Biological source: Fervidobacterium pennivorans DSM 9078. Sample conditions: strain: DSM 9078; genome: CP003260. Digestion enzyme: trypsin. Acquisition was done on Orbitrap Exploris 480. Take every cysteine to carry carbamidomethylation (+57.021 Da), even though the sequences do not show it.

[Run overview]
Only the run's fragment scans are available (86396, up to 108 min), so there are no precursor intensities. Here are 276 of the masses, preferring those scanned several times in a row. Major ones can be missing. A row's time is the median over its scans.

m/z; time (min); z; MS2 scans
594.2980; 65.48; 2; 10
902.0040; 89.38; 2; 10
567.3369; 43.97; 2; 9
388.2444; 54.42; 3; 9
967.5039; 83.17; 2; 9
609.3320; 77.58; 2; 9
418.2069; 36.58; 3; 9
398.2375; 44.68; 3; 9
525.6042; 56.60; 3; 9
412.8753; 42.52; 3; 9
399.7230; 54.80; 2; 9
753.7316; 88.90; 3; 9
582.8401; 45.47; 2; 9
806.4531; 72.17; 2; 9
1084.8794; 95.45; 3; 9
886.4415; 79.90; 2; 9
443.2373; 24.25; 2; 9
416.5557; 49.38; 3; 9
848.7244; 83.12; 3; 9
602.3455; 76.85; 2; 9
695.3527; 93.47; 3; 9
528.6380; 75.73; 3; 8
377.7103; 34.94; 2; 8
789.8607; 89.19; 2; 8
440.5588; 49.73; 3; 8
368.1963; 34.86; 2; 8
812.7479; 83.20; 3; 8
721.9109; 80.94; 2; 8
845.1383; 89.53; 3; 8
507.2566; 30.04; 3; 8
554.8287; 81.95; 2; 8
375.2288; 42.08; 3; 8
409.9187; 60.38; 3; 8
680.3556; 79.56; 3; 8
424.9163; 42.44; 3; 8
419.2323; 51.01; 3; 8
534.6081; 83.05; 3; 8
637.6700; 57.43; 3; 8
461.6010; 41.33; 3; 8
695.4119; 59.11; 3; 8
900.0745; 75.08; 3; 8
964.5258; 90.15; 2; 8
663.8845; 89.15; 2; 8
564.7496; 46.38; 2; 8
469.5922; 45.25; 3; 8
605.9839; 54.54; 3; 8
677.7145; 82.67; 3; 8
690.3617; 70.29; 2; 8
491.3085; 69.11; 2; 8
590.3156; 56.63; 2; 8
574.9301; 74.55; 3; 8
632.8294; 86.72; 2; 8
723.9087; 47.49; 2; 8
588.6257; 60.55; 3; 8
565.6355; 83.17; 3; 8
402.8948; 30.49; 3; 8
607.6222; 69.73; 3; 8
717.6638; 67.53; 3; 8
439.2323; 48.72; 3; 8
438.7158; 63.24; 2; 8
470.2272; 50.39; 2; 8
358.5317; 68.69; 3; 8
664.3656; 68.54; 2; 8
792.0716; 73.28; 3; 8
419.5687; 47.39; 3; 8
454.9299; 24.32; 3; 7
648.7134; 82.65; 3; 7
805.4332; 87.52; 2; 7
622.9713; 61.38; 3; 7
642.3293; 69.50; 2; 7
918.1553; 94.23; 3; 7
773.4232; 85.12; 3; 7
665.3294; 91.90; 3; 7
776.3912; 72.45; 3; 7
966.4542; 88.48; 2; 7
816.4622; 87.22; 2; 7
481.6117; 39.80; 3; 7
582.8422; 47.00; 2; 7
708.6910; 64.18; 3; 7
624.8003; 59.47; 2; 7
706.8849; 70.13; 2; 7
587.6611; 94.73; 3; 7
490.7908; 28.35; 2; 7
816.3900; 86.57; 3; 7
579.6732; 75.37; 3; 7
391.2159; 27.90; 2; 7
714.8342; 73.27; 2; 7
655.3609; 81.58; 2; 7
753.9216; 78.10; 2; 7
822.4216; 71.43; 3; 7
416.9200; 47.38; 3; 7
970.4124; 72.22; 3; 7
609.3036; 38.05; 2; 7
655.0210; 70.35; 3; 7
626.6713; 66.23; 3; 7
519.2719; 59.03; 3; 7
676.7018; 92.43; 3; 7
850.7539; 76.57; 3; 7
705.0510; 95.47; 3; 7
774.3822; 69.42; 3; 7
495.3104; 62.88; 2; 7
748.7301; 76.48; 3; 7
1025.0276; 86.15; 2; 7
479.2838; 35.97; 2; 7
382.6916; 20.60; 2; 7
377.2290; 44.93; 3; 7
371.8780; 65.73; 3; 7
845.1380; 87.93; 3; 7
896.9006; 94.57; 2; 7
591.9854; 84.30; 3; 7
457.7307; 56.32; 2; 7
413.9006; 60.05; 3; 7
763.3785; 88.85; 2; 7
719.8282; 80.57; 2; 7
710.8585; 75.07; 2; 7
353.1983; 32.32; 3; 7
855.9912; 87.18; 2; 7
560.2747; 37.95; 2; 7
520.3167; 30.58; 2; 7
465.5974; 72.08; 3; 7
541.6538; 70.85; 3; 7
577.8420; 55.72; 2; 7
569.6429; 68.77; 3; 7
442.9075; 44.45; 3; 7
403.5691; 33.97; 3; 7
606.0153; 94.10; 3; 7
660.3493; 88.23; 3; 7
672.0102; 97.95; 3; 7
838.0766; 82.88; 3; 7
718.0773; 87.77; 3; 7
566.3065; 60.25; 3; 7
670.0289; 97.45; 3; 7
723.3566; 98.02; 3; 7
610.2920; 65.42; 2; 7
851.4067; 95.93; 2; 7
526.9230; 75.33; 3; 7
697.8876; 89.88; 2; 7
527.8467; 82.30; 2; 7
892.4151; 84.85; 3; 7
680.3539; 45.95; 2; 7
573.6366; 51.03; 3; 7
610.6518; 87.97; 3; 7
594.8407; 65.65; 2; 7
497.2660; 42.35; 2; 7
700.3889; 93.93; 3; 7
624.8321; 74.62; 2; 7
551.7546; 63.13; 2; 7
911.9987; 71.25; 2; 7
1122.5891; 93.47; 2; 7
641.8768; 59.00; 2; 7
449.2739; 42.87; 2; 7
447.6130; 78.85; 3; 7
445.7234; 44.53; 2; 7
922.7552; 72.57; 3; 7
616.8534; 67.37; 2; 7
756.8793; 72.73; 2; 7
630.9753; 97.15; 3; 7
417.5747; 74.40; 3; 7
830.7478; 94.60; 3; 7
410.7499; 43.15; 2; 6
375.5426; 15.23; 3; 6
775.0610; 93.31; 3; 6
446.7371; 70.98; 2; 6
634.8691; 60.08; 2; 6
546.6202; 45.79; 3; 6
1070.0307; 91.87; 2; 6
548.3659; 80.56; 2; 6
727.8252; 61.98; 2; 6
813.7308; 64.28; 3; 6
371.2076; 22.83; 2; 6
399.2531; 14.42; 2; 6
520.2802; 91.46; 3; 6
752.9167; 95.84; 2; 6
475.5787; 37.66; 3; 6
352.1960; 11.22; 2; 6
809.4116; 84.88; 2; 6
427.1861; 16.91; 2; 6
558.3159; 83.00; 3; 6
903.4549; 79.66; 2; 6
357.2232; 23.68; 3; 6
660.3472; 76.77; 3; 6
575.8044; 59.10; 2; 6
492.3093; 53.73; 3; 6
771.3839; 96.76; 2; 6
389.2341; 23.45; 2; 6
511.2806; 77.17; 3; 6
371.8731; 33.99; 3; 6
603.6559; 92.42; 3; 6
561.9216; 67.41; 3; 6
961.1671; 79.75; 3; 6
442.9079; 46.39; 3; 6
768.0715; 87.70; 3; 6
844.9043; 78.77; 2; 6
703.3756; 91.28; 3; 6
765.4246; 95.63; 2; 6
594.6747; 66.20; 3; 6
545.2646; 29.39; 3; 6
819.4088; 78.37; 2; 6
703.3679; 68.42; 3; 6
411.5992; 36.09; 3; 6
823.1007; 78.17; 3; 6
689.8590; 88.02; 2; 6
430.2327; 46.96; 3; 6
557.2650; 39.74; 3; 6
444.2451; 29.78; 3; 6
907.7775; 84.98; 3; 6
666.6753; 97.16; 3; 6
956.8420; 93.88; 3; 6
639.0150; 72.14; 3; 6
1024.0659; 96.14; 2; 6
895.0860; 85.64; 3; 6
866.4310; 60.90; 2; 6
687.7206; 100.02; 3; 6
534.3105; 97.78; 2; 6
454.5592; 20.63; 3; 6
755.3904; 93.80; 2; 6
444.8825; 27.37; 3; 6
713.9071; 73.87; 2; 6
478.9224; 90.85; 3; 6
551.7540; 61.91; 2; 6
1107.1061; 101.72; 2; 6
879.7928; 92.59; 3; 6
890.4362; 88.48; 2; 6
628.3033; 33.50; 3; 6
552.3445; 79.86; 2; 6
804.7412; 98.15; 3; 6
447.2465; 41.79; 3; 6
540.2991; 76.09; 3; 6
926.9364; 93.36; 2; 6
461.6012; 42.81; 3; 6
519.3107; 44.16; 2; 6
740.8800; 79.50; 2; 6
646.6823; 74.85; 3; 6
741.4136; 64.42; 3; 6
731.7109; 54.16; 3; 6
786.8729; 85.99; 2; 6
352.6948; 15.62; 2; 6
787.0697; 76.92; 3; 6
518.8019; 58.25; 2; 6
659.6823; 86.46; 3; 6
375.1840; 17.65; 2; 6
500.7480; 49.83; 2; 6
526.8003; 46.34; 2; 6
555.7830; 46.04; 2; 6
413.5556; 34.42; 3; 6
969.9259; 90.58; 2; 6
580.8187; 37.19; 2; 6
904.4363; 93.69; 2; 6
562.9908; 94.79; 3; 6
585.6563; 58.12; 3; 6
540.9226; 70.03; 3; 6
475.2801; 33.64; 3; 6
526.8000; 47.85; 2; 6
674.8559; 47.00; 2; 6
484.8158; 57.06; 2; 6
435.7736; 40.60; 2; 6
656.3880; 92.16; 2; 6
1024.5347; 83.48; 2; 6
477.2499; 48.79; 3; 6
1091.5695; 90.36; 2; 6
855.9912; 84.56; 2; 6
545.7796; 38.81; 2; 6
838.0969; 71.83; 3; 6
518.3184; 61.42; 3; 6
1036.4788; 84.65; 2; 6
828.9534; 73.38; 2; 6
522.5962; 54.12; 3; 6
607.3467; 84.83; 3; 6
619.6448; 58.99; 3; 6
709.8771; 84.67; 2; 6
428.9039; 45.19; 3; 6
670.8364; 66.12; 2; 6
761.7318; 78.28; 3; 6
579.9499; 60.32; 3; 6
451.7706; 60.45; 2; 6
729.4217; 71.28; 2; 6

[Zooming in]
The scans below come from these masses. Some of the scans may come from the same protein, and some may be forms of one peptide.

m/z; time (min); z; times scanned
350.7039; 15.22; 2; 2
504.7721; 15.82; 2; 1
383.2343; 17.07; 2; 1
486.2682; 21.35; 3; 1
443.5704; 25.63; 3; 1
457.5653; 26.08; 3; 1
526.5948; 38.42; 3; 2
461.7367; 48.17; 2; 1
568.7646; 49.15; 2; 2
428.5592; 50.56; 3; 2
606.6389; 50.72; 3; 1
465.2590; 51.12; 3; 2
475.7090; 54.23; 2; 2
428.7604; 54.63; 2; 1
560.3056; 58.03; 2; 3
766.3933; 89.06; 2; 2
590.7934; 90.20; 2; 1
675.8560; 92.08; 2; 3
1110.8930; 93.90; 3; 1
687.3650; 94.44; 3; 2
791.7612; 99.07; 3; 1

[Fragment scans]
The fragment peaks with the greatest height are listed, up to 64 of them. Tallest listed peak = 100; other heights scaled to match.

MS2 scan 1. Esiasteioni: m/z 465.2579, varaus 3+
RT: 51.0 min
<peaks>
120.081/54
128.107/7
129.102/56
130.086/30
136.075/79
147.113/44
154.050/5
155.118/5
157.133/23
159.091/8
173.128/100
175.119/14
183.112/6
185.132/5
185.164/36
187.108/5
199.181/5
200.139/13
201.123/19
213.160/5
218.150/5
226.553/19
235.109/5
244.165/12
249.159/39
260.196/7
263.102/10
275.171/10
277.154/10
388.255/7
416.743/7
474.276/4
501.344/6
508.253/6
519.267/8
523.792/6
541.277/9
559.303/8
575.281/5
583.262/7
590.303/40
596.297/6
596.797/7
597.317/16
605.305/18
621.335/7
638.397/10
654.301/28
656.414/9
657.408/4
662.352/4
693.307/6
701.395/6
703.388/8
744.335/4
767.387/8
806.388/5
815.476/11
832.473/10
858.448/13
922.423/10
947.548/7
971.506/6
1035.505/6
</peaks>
Proposed sequence: TVFDVGHHILGAK
Conf.: firm
Interpreted peaks:
imm F	120.081
y1-H2O	129.102
y1-NH3	130.086
y1	147.113
a2	173.128
b2-H2O	183.112
y2-H2O	200.139
b2	201.123
y2	218.150
y3	275.171
y4	388.255
y8++	416.743
y5	501.344
y10++	523.792
y6	638.397
y8	832.473

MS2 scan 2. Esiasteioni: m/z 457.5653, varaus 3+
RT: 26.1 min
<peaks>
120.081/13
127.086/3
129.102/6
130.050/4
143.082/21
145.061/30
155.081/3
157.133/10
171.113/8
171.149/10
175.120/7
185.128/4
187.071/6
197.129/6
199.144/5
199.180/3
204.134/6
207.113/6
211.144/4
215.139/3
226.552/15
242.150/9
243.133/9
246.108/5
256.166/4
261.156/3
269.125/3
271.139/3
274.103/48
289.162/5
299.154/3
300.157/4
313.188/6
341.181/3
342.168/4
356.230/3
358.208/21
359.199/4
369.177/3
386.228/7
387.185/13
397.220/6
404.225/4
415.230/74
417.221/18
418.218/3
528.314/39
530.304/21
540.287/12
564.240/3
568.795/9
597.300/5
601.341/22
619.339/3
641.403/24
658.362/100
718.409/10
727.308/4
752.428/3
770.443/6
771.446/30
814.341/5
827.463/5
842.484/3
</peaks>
Proposed sequence: no confident match
Part of the spectrum fits: AALGAIQNR [z=2] - b2 143.082, y1 175.120, b3 256.166, y2 289.162, b4 313.188, y3 417.221, y4 530.304, y5 601.341, y6 658.362, y7 771.446, y8 842.484

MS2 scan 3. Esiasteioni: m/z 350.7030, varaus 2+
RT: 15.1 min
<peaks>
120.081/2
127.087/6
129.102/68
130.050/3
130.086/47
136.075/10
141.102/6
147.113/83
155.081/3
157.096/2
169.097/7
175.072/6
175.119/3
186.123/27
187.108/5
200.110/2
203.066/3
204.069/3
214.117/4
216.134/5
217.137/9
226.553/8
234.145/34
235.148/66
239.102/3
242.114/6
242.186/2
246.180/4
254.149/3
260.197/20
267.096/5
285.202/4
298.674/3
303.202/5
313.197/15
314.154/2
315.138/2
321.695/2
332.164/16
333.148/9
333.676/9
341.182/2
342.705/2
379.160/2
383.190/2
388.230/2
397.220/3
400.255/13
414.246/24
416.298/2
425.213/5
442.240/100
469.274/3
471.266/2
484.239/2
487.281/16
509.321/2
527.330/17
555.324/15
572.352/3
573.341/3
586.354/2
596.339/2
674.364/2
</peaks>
Proposed sequence: NVSPGVK
Conf.: firm
Interpreted peaks:
y1-H2O	129.102
y1-NH3	130.086
y1	147.113
a2	186.123
b2	214.117
int(SPG)	242.114
y2	246.180
int(PGV)	254.149
y3	303.202
int(VSPG)	341.182
y4	400.255
y5-H2O	469.274
y5	487.281
y6	586.354

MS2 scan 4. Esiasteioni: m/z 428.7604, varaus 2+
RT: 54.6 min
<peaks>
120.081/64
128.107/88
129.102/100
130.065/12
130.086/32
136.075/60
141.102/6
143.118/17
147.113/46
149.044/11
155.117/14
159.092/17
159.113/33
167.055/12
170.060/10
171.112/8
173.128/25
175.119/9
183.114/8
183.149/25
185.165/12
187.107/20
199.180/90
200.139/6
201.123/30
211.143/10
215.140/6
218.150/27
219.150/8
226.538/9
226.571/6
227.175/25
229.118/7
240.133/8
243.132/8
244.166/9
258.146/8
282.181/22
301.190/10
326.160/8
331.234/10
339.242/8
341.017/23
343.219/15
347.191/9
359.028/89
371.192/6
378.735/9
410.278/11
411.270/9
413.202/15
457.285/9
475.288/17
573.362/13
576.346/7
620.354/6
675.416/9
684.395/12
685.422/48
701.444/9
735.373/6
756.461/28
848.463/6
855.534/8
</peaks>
Proposed sequence: none found

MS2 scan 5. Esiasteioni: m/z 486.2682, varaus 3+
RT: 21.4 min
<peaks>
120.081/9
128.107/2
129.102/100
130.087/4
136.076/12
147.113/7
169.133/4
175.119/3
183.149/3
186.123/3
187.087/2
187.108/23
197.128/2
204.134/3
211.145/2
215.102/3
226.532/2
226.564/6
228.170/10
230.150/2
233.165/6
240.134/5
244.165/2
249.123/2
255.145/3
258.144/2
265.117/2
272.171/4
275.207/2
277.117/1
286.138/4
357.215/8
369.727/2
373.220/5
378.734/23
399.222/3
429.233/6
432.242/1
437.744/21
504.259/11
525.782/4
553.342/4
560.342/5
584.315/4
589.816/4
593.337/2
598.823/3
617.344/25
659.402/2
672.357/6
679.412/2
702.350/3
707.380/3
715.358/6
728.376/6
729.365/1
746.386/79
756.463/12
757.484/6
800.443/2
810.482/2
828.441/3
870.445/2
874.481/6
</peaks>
Proposed sequence: LFEQEKEHLRK
Conf.: good
Interpreted peaks:
imm F	120.081
y1-H2O	129.102
y1-NH3	130.087
y1	147.113
a2	233.165
y8-NH3++	525.782
y9-H2O++	589.816
y9++	598.823
y10++	672.357
y6	810.482

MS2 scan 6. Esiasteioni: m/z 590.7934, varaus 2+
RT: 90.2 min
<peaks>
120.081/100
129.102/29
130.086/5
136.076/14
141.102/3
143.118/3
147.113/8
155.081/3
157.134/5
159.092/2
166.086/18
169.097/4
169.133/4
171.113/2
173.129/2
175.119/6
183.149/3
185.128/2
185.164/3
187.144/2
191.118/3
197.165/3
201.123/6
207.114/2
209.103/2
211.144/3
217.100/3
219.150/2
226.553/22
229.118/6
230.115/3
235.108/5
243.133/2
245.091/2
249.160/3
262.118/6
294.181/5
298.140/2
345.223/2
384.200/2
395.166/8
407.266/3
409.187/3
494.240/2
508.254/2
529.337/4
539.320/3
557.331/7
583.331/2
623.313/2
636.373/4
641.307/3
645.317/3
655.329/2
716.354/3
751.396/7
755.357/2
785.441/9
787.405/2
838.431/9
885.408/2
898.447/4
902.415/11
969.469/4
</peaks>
Proposed sequence: FNFVHAADLF
Conf.: good
Interpreted peaks:
imm F	120.081
y1	166.086
b2-NH3	245.091
b2	262.118
int(FVH)	384.200
int(HAAD)	395.166
b3	409.187
b4	508.254
b5	645.317
b6	716.354
b8	902.415

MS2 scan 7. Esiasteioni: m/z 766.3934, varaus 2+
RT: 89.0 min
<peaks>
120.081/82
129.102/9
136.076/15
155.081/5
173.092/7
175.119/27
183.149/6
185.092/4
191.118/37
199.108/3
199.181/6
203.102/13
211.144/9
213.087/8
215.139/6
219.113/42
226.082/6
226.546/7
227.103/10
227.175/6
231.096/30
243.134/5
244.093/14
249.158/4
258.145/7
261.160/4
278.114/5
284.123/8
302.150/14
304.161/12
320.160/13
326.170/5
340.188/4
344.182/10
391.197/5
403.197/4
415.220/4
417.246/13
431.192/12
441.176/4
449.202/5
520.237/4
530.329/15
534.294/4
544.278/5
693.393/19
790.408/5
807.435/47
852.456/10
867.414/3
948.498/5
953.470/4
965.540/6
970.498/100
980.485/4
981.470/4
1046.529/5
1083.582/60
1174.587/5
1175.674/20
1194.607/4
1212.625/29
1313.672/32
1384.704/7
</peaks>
Proposed sequence: FATELYNYLIER
Conf.: firm
Interpreted peaks:
imm F	120.081
imm Y	136.076
int(AT-H2O)	155.081
int(AT)	173.092
y1	175.119
a2	191.118
int(LI-CO)	199.181
int(TE-CO)	203.102
int(TE-H2O)	213.087
int(EL-CO)	215.139
b2	219.113
int(LI)	227.175
int(TE)	231.096
int(EL)	243.134
int(YN)	278.114
b3-H2O	302.150
y2	304.161
b3	320.160
int(TEL-H2O)	326.170
int(TEL)	344.182
int(LYN)	391.197
int(ATEL)	415.220
y3	417.246
b4-H2O	431.192
int(YNY)	441.176
b4	449.202
int(ELYN)	520.237
y4	530.329
b5-H2O	544.278
y5	693.393
y6-NH3	790.408
y6	807.435
y7-NH3	953.470
y7	970.498
y8	1083.582
y9-H2O	1194.607
y9	1212.625
y10	1313.672
y11	1384.704

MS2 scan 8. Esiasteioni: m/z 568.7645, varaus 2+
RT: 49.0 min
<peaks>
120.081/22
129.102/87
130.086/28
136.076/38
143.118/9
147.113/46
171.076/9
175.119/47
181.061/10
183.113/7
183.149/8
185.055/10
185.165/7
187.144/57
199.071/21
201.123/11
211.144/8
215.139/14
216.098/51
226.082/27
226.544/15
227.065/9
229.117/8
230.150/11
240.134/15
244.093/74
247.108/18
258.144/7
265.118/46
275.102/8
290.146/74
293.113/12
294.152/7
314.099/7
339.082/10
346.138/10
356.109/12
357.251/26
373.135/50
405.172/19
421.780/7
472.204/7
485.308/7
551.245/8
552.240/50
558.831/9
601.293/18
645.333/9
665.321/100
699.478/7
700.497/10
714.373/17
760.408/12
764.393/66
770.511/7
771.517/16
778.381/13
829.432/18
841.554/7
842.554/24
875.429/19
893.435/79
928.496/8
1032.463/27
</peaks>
Proposed sequence: NEEVLFDDR
Conf.: firm
Interpreted peaks:
imm F	120.081
y1	175.119
int(EV-CO)	201.123
a2	216.098
b2-H2O	226.082
b2-NH3	227.065
int(EV)	229.117
b2	244.093
y2	290.146
b3-NH3	356.109
b3	373.135
y3	405.172
b4	472.204
y4	552.240
y5	665.321
y6	764.393
y7-H2O	875.429
y7	893.435
Likely co-fragmented peptide: TIEKIDEVLNEQM(+15.99)K [z=3] - y1 147.113, b2 215.139, y4 551.245, y6 778.381, b7 829.432, b8 928.496

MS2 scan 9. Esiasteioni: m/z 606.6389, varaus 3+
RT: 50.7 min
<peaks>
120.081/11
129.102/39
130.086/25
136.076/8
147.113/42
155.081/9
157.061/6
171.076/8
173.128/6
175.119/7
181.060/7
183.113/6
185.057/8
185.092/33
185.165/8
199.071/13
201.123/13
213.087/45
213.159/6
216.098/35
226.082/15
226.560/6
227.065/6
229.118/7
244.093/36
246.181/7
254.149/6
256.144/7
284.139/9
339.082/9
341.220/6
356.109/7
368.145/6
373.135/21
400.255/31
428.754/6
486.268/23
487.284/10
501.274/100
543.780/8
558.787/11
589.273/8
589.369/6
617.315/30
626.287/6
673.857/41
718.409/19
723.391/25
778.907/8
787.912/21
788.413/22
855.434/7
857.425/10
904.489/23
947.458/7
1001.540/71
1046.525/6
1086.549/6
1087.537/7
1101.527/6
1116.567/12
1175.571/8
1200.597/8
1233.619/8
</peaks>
Compared with scan 8, this peptide measures about 681.38 Da heavier. The peaks in common include scan 8's b2 and b3. Moved by the same mass: that scan's y3 to 1086.549 (y10 here), y4 to 1233.619 (y11 here).
Proposed sequence: NEEVLFDDRNVSPGVK
Conf.: firm
Interpreted peaks:
imm F	120.081
y1-H2O	129.102
y1-NH3	130.086
y1	147.113
int(PG)	155.081
int(SP)	185.092
int(VL-CO)	185.165
int(EV-CO)	201.123
int(VL)	213.159
a2	216.098
b2-H2O	226.082
b2-NH3	227.065
int(EV)	229.118
b2	244.093
y2	246.181
int(PGV)	254.149
b3-NH3	356.109
b3	373.135
y4	400.255
y8++	428.754
y9++	486.268
y5	487.284
y10++	543.780
y11++	617.315
y12++	673.857
y13++	723.391
y14-H2O++	778.907
y14++	787.912
y14++ isotope	788.413
y10	1086.549
y11	1233.619

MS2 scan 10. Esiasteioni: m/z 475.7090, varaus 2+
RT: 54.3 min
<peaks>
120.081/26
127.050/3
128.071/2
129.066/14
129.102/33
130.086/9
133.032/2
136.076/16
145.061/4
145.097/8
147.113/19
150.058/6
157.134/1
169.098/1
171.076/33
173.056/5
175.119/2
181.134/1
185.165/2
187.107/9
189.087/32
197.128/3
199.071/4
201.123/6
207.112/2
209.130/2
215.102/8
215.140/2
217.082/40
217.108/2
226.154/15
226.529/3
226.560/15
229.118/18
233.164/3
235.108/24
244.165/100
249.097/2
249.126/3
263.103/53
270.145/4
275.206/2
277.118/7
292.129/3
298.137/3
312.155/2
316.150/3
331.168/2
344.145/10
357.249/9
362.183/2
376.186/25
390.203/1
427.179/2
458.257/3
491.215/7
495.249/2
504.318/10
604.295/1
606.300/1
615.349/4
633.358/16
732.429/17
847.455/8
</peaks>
Proposed sequence: no reliable match
Part of the spectrum fits: TDVEFLPK [z=2] - y1 147.113, b2 217.082, y2 244.165, b3 316.150, y3 357.249, y4 504.318, y5 633.358, y6 732.429, y7 847.455

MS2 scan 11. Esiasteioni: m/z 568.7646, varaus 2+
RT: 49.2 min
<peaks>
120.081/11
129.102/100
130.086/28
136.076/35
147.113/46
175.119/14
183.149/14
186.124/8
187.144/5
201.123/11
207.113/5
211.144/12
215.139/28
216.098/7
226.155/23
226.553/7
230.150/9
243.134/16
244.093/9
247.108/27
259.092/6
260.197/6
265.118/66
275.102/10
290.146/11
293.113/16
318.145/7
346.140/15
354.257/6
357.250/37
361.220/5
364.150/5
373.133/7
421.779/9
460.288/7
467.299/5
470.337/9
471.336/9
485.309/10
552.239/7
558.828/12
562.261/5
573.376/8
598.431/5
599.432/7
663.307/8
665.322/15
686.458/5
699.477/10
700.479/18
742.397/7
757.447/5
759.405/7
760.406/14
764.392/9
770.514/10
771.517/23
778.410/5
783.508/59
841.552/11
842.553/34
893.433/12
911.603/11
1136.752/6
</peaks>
Same precursor as scan 8 and at about the same time. Shared peaks include that scan's b2, b3, y1, y2, y4, y5, y6 and y7.
Proposed sequence: NEEVLFDDR
Conf.: good
Interpreted peaks:
imm F	120.081
y1	175.119
a2	216.098
b2	244.093
y2	290.146
b3	373.133
y4	552.239
y5	665.322
y6	764.392
y7	893.433

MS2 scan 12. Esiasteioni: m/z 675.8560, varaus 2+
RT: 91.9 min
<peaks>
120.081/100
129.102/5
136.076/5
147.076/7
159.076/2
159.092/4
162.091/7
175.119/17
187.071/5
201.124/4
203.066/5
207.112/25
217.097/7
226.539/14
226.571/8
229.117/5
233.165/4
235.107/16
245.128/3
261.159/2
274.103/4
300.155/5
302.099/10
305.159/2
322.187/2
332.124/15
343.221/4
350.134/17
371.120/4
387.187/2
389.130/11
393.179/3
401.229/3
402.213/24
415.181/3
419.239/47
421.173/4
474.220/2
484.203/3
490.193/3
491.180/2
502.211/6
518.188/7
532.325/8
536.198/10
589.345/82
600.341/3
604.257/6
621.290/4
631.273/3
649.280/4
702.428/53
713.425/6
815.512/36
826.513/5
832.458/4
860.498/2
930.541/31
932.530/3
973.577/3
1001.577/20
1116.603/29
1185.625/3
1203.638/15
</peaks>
Proposed sequence: FSDADLIGIPFR
Conf.: firm
Interpreted peaks:
imm F	120.081
int(DA-CO)	159.076
y1	175.119
int(DA)	187.071
int(DL-CO)	201.124
int(SD)	203.066
a2	207.112
b2-H2O	217.097
int(DL)	229.117
b2	235.107
int(PF)	245.128
int(SDA)	274.103
int(ADL)	300.155
int(DAD)	302.099
y2-NH3	305.159
y2	322.187
b3-H2O	332.124
b3	350.134
int(SDAD)	389.130
a4	393.179
y3-H2O	401.229
y3-NH3	402.213
int(DADL)	415.181
y3	419.239
b4	421.173
b5-H2O	518.188
y4	532.325
b5	536.198
y5	589.345
a6	621.290
b6-H2O	631.273
b6	649.280
y6	702.428
y7	815.512
y8	930.541
y9	1001.577
y10	1116.603
y11-H2O	1185.625
y11	1203.638

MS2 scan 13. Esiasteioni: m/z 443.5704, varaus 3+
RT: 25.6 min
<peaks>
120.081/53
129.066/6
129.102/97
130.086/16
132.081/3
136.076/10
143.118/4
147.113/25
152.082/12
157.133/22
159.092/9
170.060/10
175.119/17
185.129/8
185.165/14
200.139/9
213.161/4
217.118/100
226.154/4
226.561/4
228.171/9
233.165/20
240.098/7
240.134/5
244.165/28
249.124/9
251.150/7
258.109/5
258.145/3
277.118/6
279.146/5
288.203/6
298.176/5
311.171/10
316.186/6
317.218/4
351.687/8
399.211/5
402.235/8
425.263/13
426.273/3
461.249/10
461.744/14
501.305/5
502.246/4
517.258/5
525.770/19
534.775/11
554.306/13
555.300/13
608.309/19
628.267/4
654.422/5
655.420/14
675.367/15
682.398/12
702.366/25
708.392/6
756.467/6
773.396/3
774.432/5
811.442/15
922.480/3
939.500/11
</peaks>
Compared with scan 5, the neutral mass is about 128.09 Da lighter. Moved by the same mass, divided by the ion's charge: that scan's y6 to 682.398 (y5 here), y9++ to 534.775 (y8++ here), y10++ to 608.309 (y9++ here).
Proposed sequence: LFEQEKEHLR
Conf.: firm
Interpreted peaks:
imm F	120.081
y1	175.119
a2	233.165
y2	288.203
y3	425.263
y7-H2O++	461.249
y7-NH3++	461.744
y8-H2O++	525.770
y8++	534.775
y4	554.306
y9++	608.309
y5	682.398
y6	811.442
y7-NH3	922.480
y7	939.500

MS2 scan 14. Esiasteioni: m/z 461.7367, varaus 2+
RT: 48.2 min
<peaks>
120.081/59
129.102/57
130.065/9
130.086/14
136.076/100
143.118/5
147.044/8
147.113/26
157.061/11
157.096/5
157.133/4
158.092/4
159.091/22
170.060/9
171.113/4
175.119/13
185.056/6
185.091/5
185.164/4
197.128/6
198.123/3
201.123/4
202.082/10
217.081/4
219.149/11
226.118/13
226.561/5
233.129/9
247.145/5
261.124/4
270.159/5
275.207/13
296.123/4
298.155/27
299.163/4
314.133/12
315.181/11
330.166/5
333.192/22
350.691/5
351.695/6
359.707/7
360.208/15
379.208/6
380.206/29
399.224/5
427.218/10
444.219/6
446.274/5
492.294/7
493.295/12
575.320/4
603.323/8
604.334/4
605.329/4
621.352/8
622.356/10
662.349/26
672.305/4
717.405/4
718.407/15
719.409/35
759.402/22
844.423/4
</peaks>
Proposed sequence: YPSEIWK
Conf.: firm
Interpreted peaks:
y1-H2O	129.102
y1-NH3	130.086
imm Y	136.076
y1	147.113
imm W	159.091
a2	233.129
b2	261.124
int(PSE-H2O)	296.123
int(PSE)	314.133
y2-H2O	315.181
int(SEI)	330.166
y2	333.192
y6++	380.206
int(PSEI)	427.218
y3	446.274
y4	575.320
y5	662.349
y6	759.402

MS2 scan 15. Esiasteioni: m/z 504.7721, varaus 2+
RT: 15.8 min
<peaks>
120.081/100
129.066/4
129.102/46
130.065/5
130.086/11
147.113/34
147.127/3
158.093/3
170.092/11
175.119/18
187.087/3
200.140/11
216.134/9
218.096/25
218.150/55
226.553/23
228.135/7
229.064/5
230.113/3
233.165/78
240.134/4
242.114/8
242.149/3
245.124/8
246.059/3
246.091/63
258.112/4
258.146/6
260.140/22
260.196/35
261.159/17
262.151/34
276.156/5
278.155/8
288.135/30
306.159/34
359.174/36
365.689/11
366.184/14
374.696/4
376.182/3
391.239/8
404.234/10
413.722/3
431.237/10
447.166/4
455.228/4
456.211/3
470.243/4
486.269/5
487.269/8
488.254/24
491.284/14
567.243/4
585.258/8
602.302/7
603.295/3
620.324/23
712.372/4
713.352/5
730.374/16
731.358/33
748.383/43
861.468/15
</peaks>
Proposed sequence: FLQESKEK
Conf.: firm
Interpreted peaks:
imm F	120.081
y1-H2O	129.102
y1-NH3	130.086
y1	147.113
int(SK)	216.134
a2	233.165
int(LQ)	242.149
y2-H2O	258.146
b2	261.159
y2	276.156
y6-H2O++	365.689
y6-NH3++	366.184
y6++	374.696
y7++	431.237
y4	491.284
y5-NH3	603.295
y5	620.324
y6-H2O	730.374
y6-NH3	731.358
y6	748.383
y7	861.468

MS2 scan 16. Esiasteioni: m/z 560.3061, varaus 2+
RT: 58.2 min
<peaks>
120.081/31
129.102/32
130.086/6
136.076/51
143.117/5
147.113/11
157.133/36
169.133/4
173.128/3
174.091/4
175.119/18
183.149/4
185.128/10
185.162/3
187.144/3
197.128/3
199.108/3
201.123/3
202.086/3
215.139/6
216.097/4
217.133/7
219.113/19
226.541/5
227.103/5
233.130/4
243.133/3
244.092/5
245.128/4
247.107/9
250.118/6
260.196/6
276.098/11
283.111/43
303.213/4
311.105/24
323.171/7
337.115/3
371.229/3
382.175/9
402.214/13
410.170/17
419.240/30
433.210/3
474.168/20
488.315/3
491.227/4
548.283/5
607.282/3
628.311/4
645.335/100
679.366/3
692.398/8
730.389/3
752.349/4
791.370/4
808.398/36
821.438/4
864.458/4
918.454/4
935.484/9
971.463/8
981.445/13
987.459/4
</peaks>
Proposed sequence: ALNEGFVEIK
Conf.: firm
Interpreted peaks:
imm F	120.081
y1-H2O	129.102
y1-NH3	130.086
y1	147.113
a2	157.133
b2	185.128
y2	260.196
y3-H2O	371.229
y7-H2O++	402.214
y6	692.398
y7	821.438
y8-NH3	918.454
y8	935.484
Likely co-fragmented peptide: M(+15.99)YYPEPFR [z=2] - y1 175.119, b2 311.105, y3 419.240, b3 474.168, y4 548.283, y5 645.335, y6 808.398, y7 971.463

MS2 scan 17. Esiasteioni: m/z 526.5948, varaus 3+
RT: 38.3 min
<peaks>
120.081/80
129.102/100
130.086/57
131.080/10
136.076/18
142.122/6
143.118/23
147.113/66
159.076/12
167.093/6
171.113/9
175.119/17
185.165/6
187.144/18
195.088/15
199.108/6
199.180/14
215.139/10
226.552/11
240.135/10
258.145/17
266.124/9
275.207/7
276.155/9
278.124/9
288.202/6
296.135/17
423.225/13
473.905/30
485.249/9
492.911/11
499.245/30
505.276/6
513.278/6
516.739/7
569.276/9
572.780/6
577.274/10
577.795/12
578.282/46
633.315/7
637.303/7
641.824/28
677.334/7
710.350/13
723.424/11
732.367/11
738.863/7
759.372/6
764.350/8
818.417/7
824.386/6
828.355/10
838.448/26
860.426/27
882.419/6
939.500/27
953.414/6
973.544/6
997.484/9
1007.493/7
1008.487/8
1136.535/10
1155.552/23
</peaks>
Proposed sequence: TGHQFRIEADFEK
Conf.: firm
Interpreted peaks:
imm F	120.081
y1-H2O	129.102
y1-NH3	130.086
a2	131.080
y1	147.113
b2	159.076
int(GH-CO)	167.093
int(GH)	195.088
y2-H2O	258.145
int(HQ)	266.124
y2	276.155
b3-H2O	278.124
b3	296.135
y3	423.225
y11+++	473.905
b8++	485.249
y12+++	492.911
b10-H2O++	569.276
y9++	577.795
b10++	578.282
y10-NH3++	633.315
y10++	641.824
y11++	710.350
y12++	738.863
b10	1155.552

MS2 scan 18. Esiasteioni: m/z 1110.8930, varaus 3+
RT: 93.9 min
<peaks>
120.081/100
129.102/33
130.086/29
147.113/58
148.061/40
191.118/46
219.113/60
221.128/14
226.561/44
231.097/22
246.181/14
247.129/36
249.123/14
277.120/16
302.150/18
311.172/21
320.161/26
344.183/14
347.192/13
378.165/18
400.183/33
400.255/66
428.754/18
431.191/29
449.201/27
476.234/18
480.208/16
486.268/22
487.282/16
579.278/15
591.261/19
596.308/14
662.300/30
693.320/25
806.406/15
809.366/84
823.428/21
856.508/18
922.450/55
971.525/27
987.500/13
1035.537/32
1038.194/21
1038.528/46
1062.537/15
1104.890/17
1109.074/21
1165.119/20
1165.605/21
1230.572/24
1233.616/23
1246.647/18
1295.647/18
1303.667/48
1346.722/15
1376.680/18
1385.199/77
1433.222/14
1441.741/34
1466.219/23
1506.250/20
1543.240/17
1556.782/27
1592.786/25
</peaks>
Relative to scan 9, the neutral mass is about 1512.76 Da heavier. Recurring here: that scan's y1, y2, y4, y5, y8++, y9++ and y11.
Proposed sequence: FATELYNYLIERNEEVLFDDRNVSPGVK
Conf.: firm
Interpreted peaks:
imm F	120.081
y1-H2O	129.102
y1-NH3	130.086
y1	147.113
a2	191.118
b2	219.113
int(TE)	231.097
y2	246.181
b3-H2O	302.150
b3	320.161
int(TEL)	344.183
y4	400.255
y8++	428.754
b4-H2O	431.191
b4	449.201
y9++	486.268
y5	487.282
y8	856.508
y9	971.525
y17++	987.500
y26+++	1038.194
y26+++ isotope	1038.528
precursor-H2O+++	1104.890
y20++	1165.119
y11	1233.616
y21++	1246.647
y22++	1303.667
y12	1346.722
y23-NH3++	1376.680
y23++	1385.199
y24-NH3++	1433.222
y24++	1441.741
b24++	1466.219
y25++	1506.250
b26++	1543.240
y26++	1556.782
b27++	1592.786

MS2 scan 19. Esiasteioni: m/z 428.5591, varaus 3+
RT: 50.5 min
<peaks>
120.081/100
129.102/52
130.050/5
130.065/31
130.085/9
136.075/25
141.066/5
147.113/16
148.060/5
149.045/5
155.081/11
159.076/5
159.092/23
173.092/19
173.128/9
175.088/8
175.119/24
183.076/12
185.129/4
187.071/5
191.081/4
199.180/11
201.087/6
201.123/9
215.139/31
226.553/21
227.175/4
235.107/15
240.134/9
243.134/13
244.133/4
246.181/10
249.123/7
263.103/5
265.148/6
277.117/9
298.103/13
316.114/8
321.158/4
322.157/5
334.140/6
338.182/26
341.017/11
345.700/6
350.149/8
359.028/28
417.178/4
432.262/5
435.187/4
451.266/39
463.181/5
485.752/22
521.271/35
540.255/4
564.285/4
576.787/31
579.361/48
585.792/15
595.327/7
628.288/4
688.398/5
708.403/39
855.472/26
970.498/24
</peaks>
Proposed sequence: IEADFEKIYR
Conf.: firm
Interpreted peaks:
imm F	120.081
imm Y	136.075
int(AD-CO)	159.076
int(EA-CO)	173.092
y1	175.119
int(EA-H2O)	183.076
int(AD)	187.071
int(EA)	201.087
a2	215.139
int(DF-CO)	235.107
b2	243.134
int(FE-CO)	249.123
int(DF)	263.103
int(FE)	277.117
int(EAD-H2O)	298.103
int(EAD)	316.114
y2-NH3	321.158
int(ADF)	334.140
y2	338.182
y5-H2O++	345.700
y3	451.266
int(EADF)	463.181
y7++	485.752
y8++	521.271
y9-H2O++	576.787
y4	579.361
y9++	585.792
y5	708.403
y6	855.472
y7	970.498

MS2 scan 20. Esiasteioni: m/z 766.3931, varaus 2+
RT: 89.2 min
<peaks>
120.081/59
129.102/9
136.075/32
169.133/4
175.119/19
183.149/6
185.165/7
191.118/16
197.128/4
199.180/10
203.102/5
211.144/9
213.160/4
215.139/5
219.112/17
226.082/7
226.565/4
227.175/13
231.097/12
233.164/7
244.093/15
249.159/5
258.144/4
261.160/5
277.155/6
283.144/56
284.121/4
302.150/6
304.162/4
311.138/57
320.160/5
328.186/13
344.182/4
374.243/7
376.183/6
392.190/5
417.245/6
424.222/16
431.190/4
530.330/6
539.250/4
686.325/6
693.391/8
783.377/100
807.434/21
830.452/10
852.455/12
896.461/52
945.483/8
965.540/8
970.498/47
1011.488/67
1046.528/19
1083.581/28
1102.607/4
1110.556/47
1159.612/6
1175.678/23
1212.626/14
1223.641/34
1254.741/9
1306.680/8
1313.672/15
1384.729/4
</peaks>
The same precursor as scan 7 and at about the same time. The peaks in common include that scan's y3, y4, y5, y6, y7, y8, y9 and y10.
Proposed sequence: FATELYNYLIER
Conf.: firm
Interpreted peaks:
imm F	120.081
imm Y	136.075
y1	175.119
a2	191.118
b2	219.112
b3-H2O	302.150
y2	304.162
b3	320.160
int(TEL)	344.182
y3	417.245
b4-H2O	431.190
y4	530.330
y5	693.391
y6	807.434
y7	970.498
y8	1083.581
y9	1212.626
y10	1313.672
Likely co-fragmented peptide: FYLVDLPGYGYAR [z=2] - b2 311.138, b3 424.222, y6 686.325, y7 783.377, y8 896.461, y9 1011.488, y10 1110.556, y11 1223.641

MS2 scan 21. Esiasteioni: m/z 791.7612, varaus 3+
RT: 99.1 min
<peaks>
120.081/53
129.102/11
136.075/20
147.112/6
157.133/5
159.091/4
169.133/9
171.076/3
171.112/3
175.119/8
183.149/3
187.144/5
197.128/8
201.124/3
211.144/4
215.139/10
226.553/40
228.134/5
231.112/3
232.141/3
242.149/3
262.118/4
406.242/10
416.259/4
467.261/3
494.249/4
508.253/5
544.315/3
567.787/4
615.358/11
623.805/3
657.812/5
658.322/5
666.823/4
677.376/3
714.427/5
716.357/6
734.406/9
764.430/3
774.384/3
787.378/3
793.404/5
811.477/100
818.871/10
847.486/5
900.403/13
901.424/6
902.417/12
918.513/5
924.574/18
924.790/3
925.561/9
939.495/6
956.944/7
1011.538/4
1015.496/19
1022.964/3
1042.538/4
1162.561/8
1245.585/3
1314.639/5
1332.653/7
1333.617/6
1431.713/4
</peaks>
Relative to scan 6, the neutral mass is about 1192.69 Da heavier. Shared peaks include that scan's b2, b4, b6 and b8.
Proposed sequence: FNFVHAADLFTSVLPVAQAIGR
Conf.: firm
Interpreted peaks:
imm F	120.081
int(PV-CO)	169.133
int(VA)	171.112
y1	175.119
int(LP-CO)	183.149
int(PV)	197.128
int(LP)	211.144
y2	232.141
int(AIG)	242.149
b2	262.118
y8++	406.242
y4	416.259
int(PVAQA)	467.261
b4	508.253
y5	544.315
y6	615.358
b11-NH3++	623.805
b12-H2O++	666.823
y7	714.427
b6	716.357
b7	787.378
y8	811.477
b8	902.417
y9	924.574
b9	1015.496
b10	1162.561
b11-H2O	1245.585
b12-H2O	1332.653
b12-NH3	1333.617
b13-H2O	1431.713

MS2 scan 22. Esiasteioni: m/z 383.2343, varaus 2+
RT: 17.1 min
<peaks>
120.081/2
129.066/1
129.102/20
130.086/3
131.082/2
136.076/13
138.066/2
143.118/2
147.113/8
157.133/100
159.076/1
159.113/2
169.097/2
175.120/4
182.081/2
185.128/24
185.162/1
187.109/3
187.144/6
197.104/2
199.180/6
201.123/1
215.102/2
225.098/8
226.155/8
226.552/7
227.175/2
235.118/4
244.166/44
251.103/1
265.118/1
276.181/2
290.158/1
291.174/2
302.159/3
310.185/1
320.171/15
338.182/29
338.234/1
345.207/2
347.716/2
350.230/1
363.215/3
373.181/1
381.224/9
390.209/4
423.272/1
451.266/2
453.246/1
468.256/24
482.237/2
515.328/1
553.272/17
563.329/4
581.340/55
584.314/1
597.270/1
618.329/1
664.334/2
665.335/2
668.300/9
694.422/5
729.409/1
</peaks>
Proposed sequence: ALLSHPK
Conf.: firm
Interpreted peaks:
y1-H2O	129.102
y1-NH3	130.086
y1	147.113
a2	157.133
b2	185.128
int(SH-CO)	197.104
int(LL-CO)	199.180
int(LS)	201.123
int(SH)	225.098
y2-H2O	226.155
int(LL)	227.175
int(HP)	235.118
y2	244.166
y5++	291.174
b6++	310.185
int(LSH-H2O)	320.171
int(LSH)	338.182
y6++	347.716
y3-H2O	363.215
y3	381.224
int(LLSH)	451.266
y4	468.256
y5-H2O	563.329
y5	581.340
y6	694.422

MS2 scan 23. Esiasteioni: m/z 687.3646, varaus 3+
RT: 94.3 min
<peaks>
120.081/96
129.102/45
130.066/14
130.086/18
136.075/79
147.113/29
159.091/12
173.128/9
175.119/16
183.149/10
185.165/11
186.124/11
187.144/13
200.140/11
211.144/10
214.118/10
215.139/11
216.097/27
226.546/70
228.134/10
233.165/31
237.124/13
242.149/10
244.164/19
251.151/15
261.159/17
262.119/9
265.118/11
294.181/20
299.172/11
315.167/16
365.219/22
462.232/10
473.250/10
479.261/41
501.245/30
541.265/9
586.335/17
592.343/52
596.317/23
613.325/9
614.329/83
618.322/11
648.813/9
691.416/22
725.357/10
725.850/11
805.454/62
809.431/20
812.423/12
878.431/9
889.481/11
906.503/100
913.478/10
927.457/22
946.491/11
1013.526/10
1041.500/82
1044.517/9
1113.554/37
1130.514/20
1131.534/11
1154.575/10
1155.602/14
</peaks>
Proposed sequence: YTVHLPTDNITNVLNAFK
Conf.: firm
Interpreted peaks:
imm F	120.081
y1-H2O	129.102
y1-NH3	130.086
imm Y	136.075
y1	147.113
int(LP-CO)	183.149
int(NV-CO)	186.124
int(IT-CO)	187.144
int(NI-CO)	200.140
int(LP)	211.144
int(NV)	214.118
int(IT)	215.139
int(TN)	216.097
int(NI)	228.134
a2	237.124
int(HL)	251.151
b2	265.118
y2	294.181
int(LNA)	299.172
int(TNV)	315.167
y3	365.219
y4-NH3	462.232
a4	473.250
y4	479.261
b4	501.245
int(PTDNI)	541.265
a5	586.335
y5	592.343
b5-H2O	596.317
b5	614.329
y6	691.416
y7	805.454
b7	812.423
y8-NH3	889.481
y8	906.503
b8	927.457
b9	1041.500
b10	1154.575

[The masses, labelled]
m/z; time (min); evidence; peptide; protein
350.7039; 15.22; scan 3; NVSPGVK; proS
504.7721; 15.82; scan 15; FLQESKEK; proS
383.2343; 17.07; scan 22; ALLSHPK; Sugar phosphate isomerase/epimerase (H9UE16)
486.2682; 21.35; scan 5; LFEQEKEHLRK; Sugar phosphate isomerase/epimerase (H9UE16)
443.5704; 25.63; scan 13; LFEQEKEHLR; Sugar phosphate isomerase/epimerase (H9UE16)
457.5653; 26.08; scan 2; unlabelled; -
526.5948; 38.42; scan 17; TGHQFRIEADFEK; proS
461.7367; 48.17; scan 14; YPSEIWK; lgt
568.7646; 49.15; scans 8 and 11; NEEVLFDDR; proS
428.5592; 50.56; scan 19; IEADFEKIYR; proS
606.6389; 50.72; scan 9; NEEVLFDDRNVSPGVK; proS
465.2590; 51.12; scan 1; TVFDVGHHILGAK; Sugar phosphate isomerase/epimerase (H9UE16)
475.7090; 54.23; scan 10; unlabelled; -
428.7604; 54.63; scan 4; unlabelled; -
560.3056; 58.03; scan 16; ALNEGFVEIK; proS
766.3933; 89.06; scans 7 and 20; FATELYNYLIER; proS
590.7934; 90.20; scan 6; FNFVHAADLF; lgt
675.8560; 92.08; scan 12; FSDADLIGIPFR; proS
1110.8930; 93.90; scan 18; FATELYNYLIERNEEVLFDDRNVSPGVK; proS
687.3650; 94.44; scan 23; YTVHLPTDNITNVLNAFK; Sugar phosphate isomerase/epimerase (H9UE16)
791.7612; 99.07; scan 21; FNFVHAADLFTSVLPVAQAIGR; lgt

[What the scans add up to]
- Scans 1, 5, 13, 22 and 23: 5 peptides of Sugar phosphate isomerase/epimerase (Ferpe_1702, H9UE16). These scans cover residues 47-57, 66-83, 112-118 and 134-146 of its 225 residues.
- Scans 3, 7, 8, 9, 11, 12, 15, 16, 17, 18, 19 and 20: 10 peptides of Proline--tRNA ligase (proS, H9UAR4). These scans cover residues 485-524, 530-539 and 542-565 of its 572 residues.
- Scans 6, 14 and 21: 3 peptides of Phosphatidylglycerol--prolipoprotein diacylglyceryl transferase (lgt, H9UD18). These scans cover residues 111-117 and 146-167 of its 295 residues.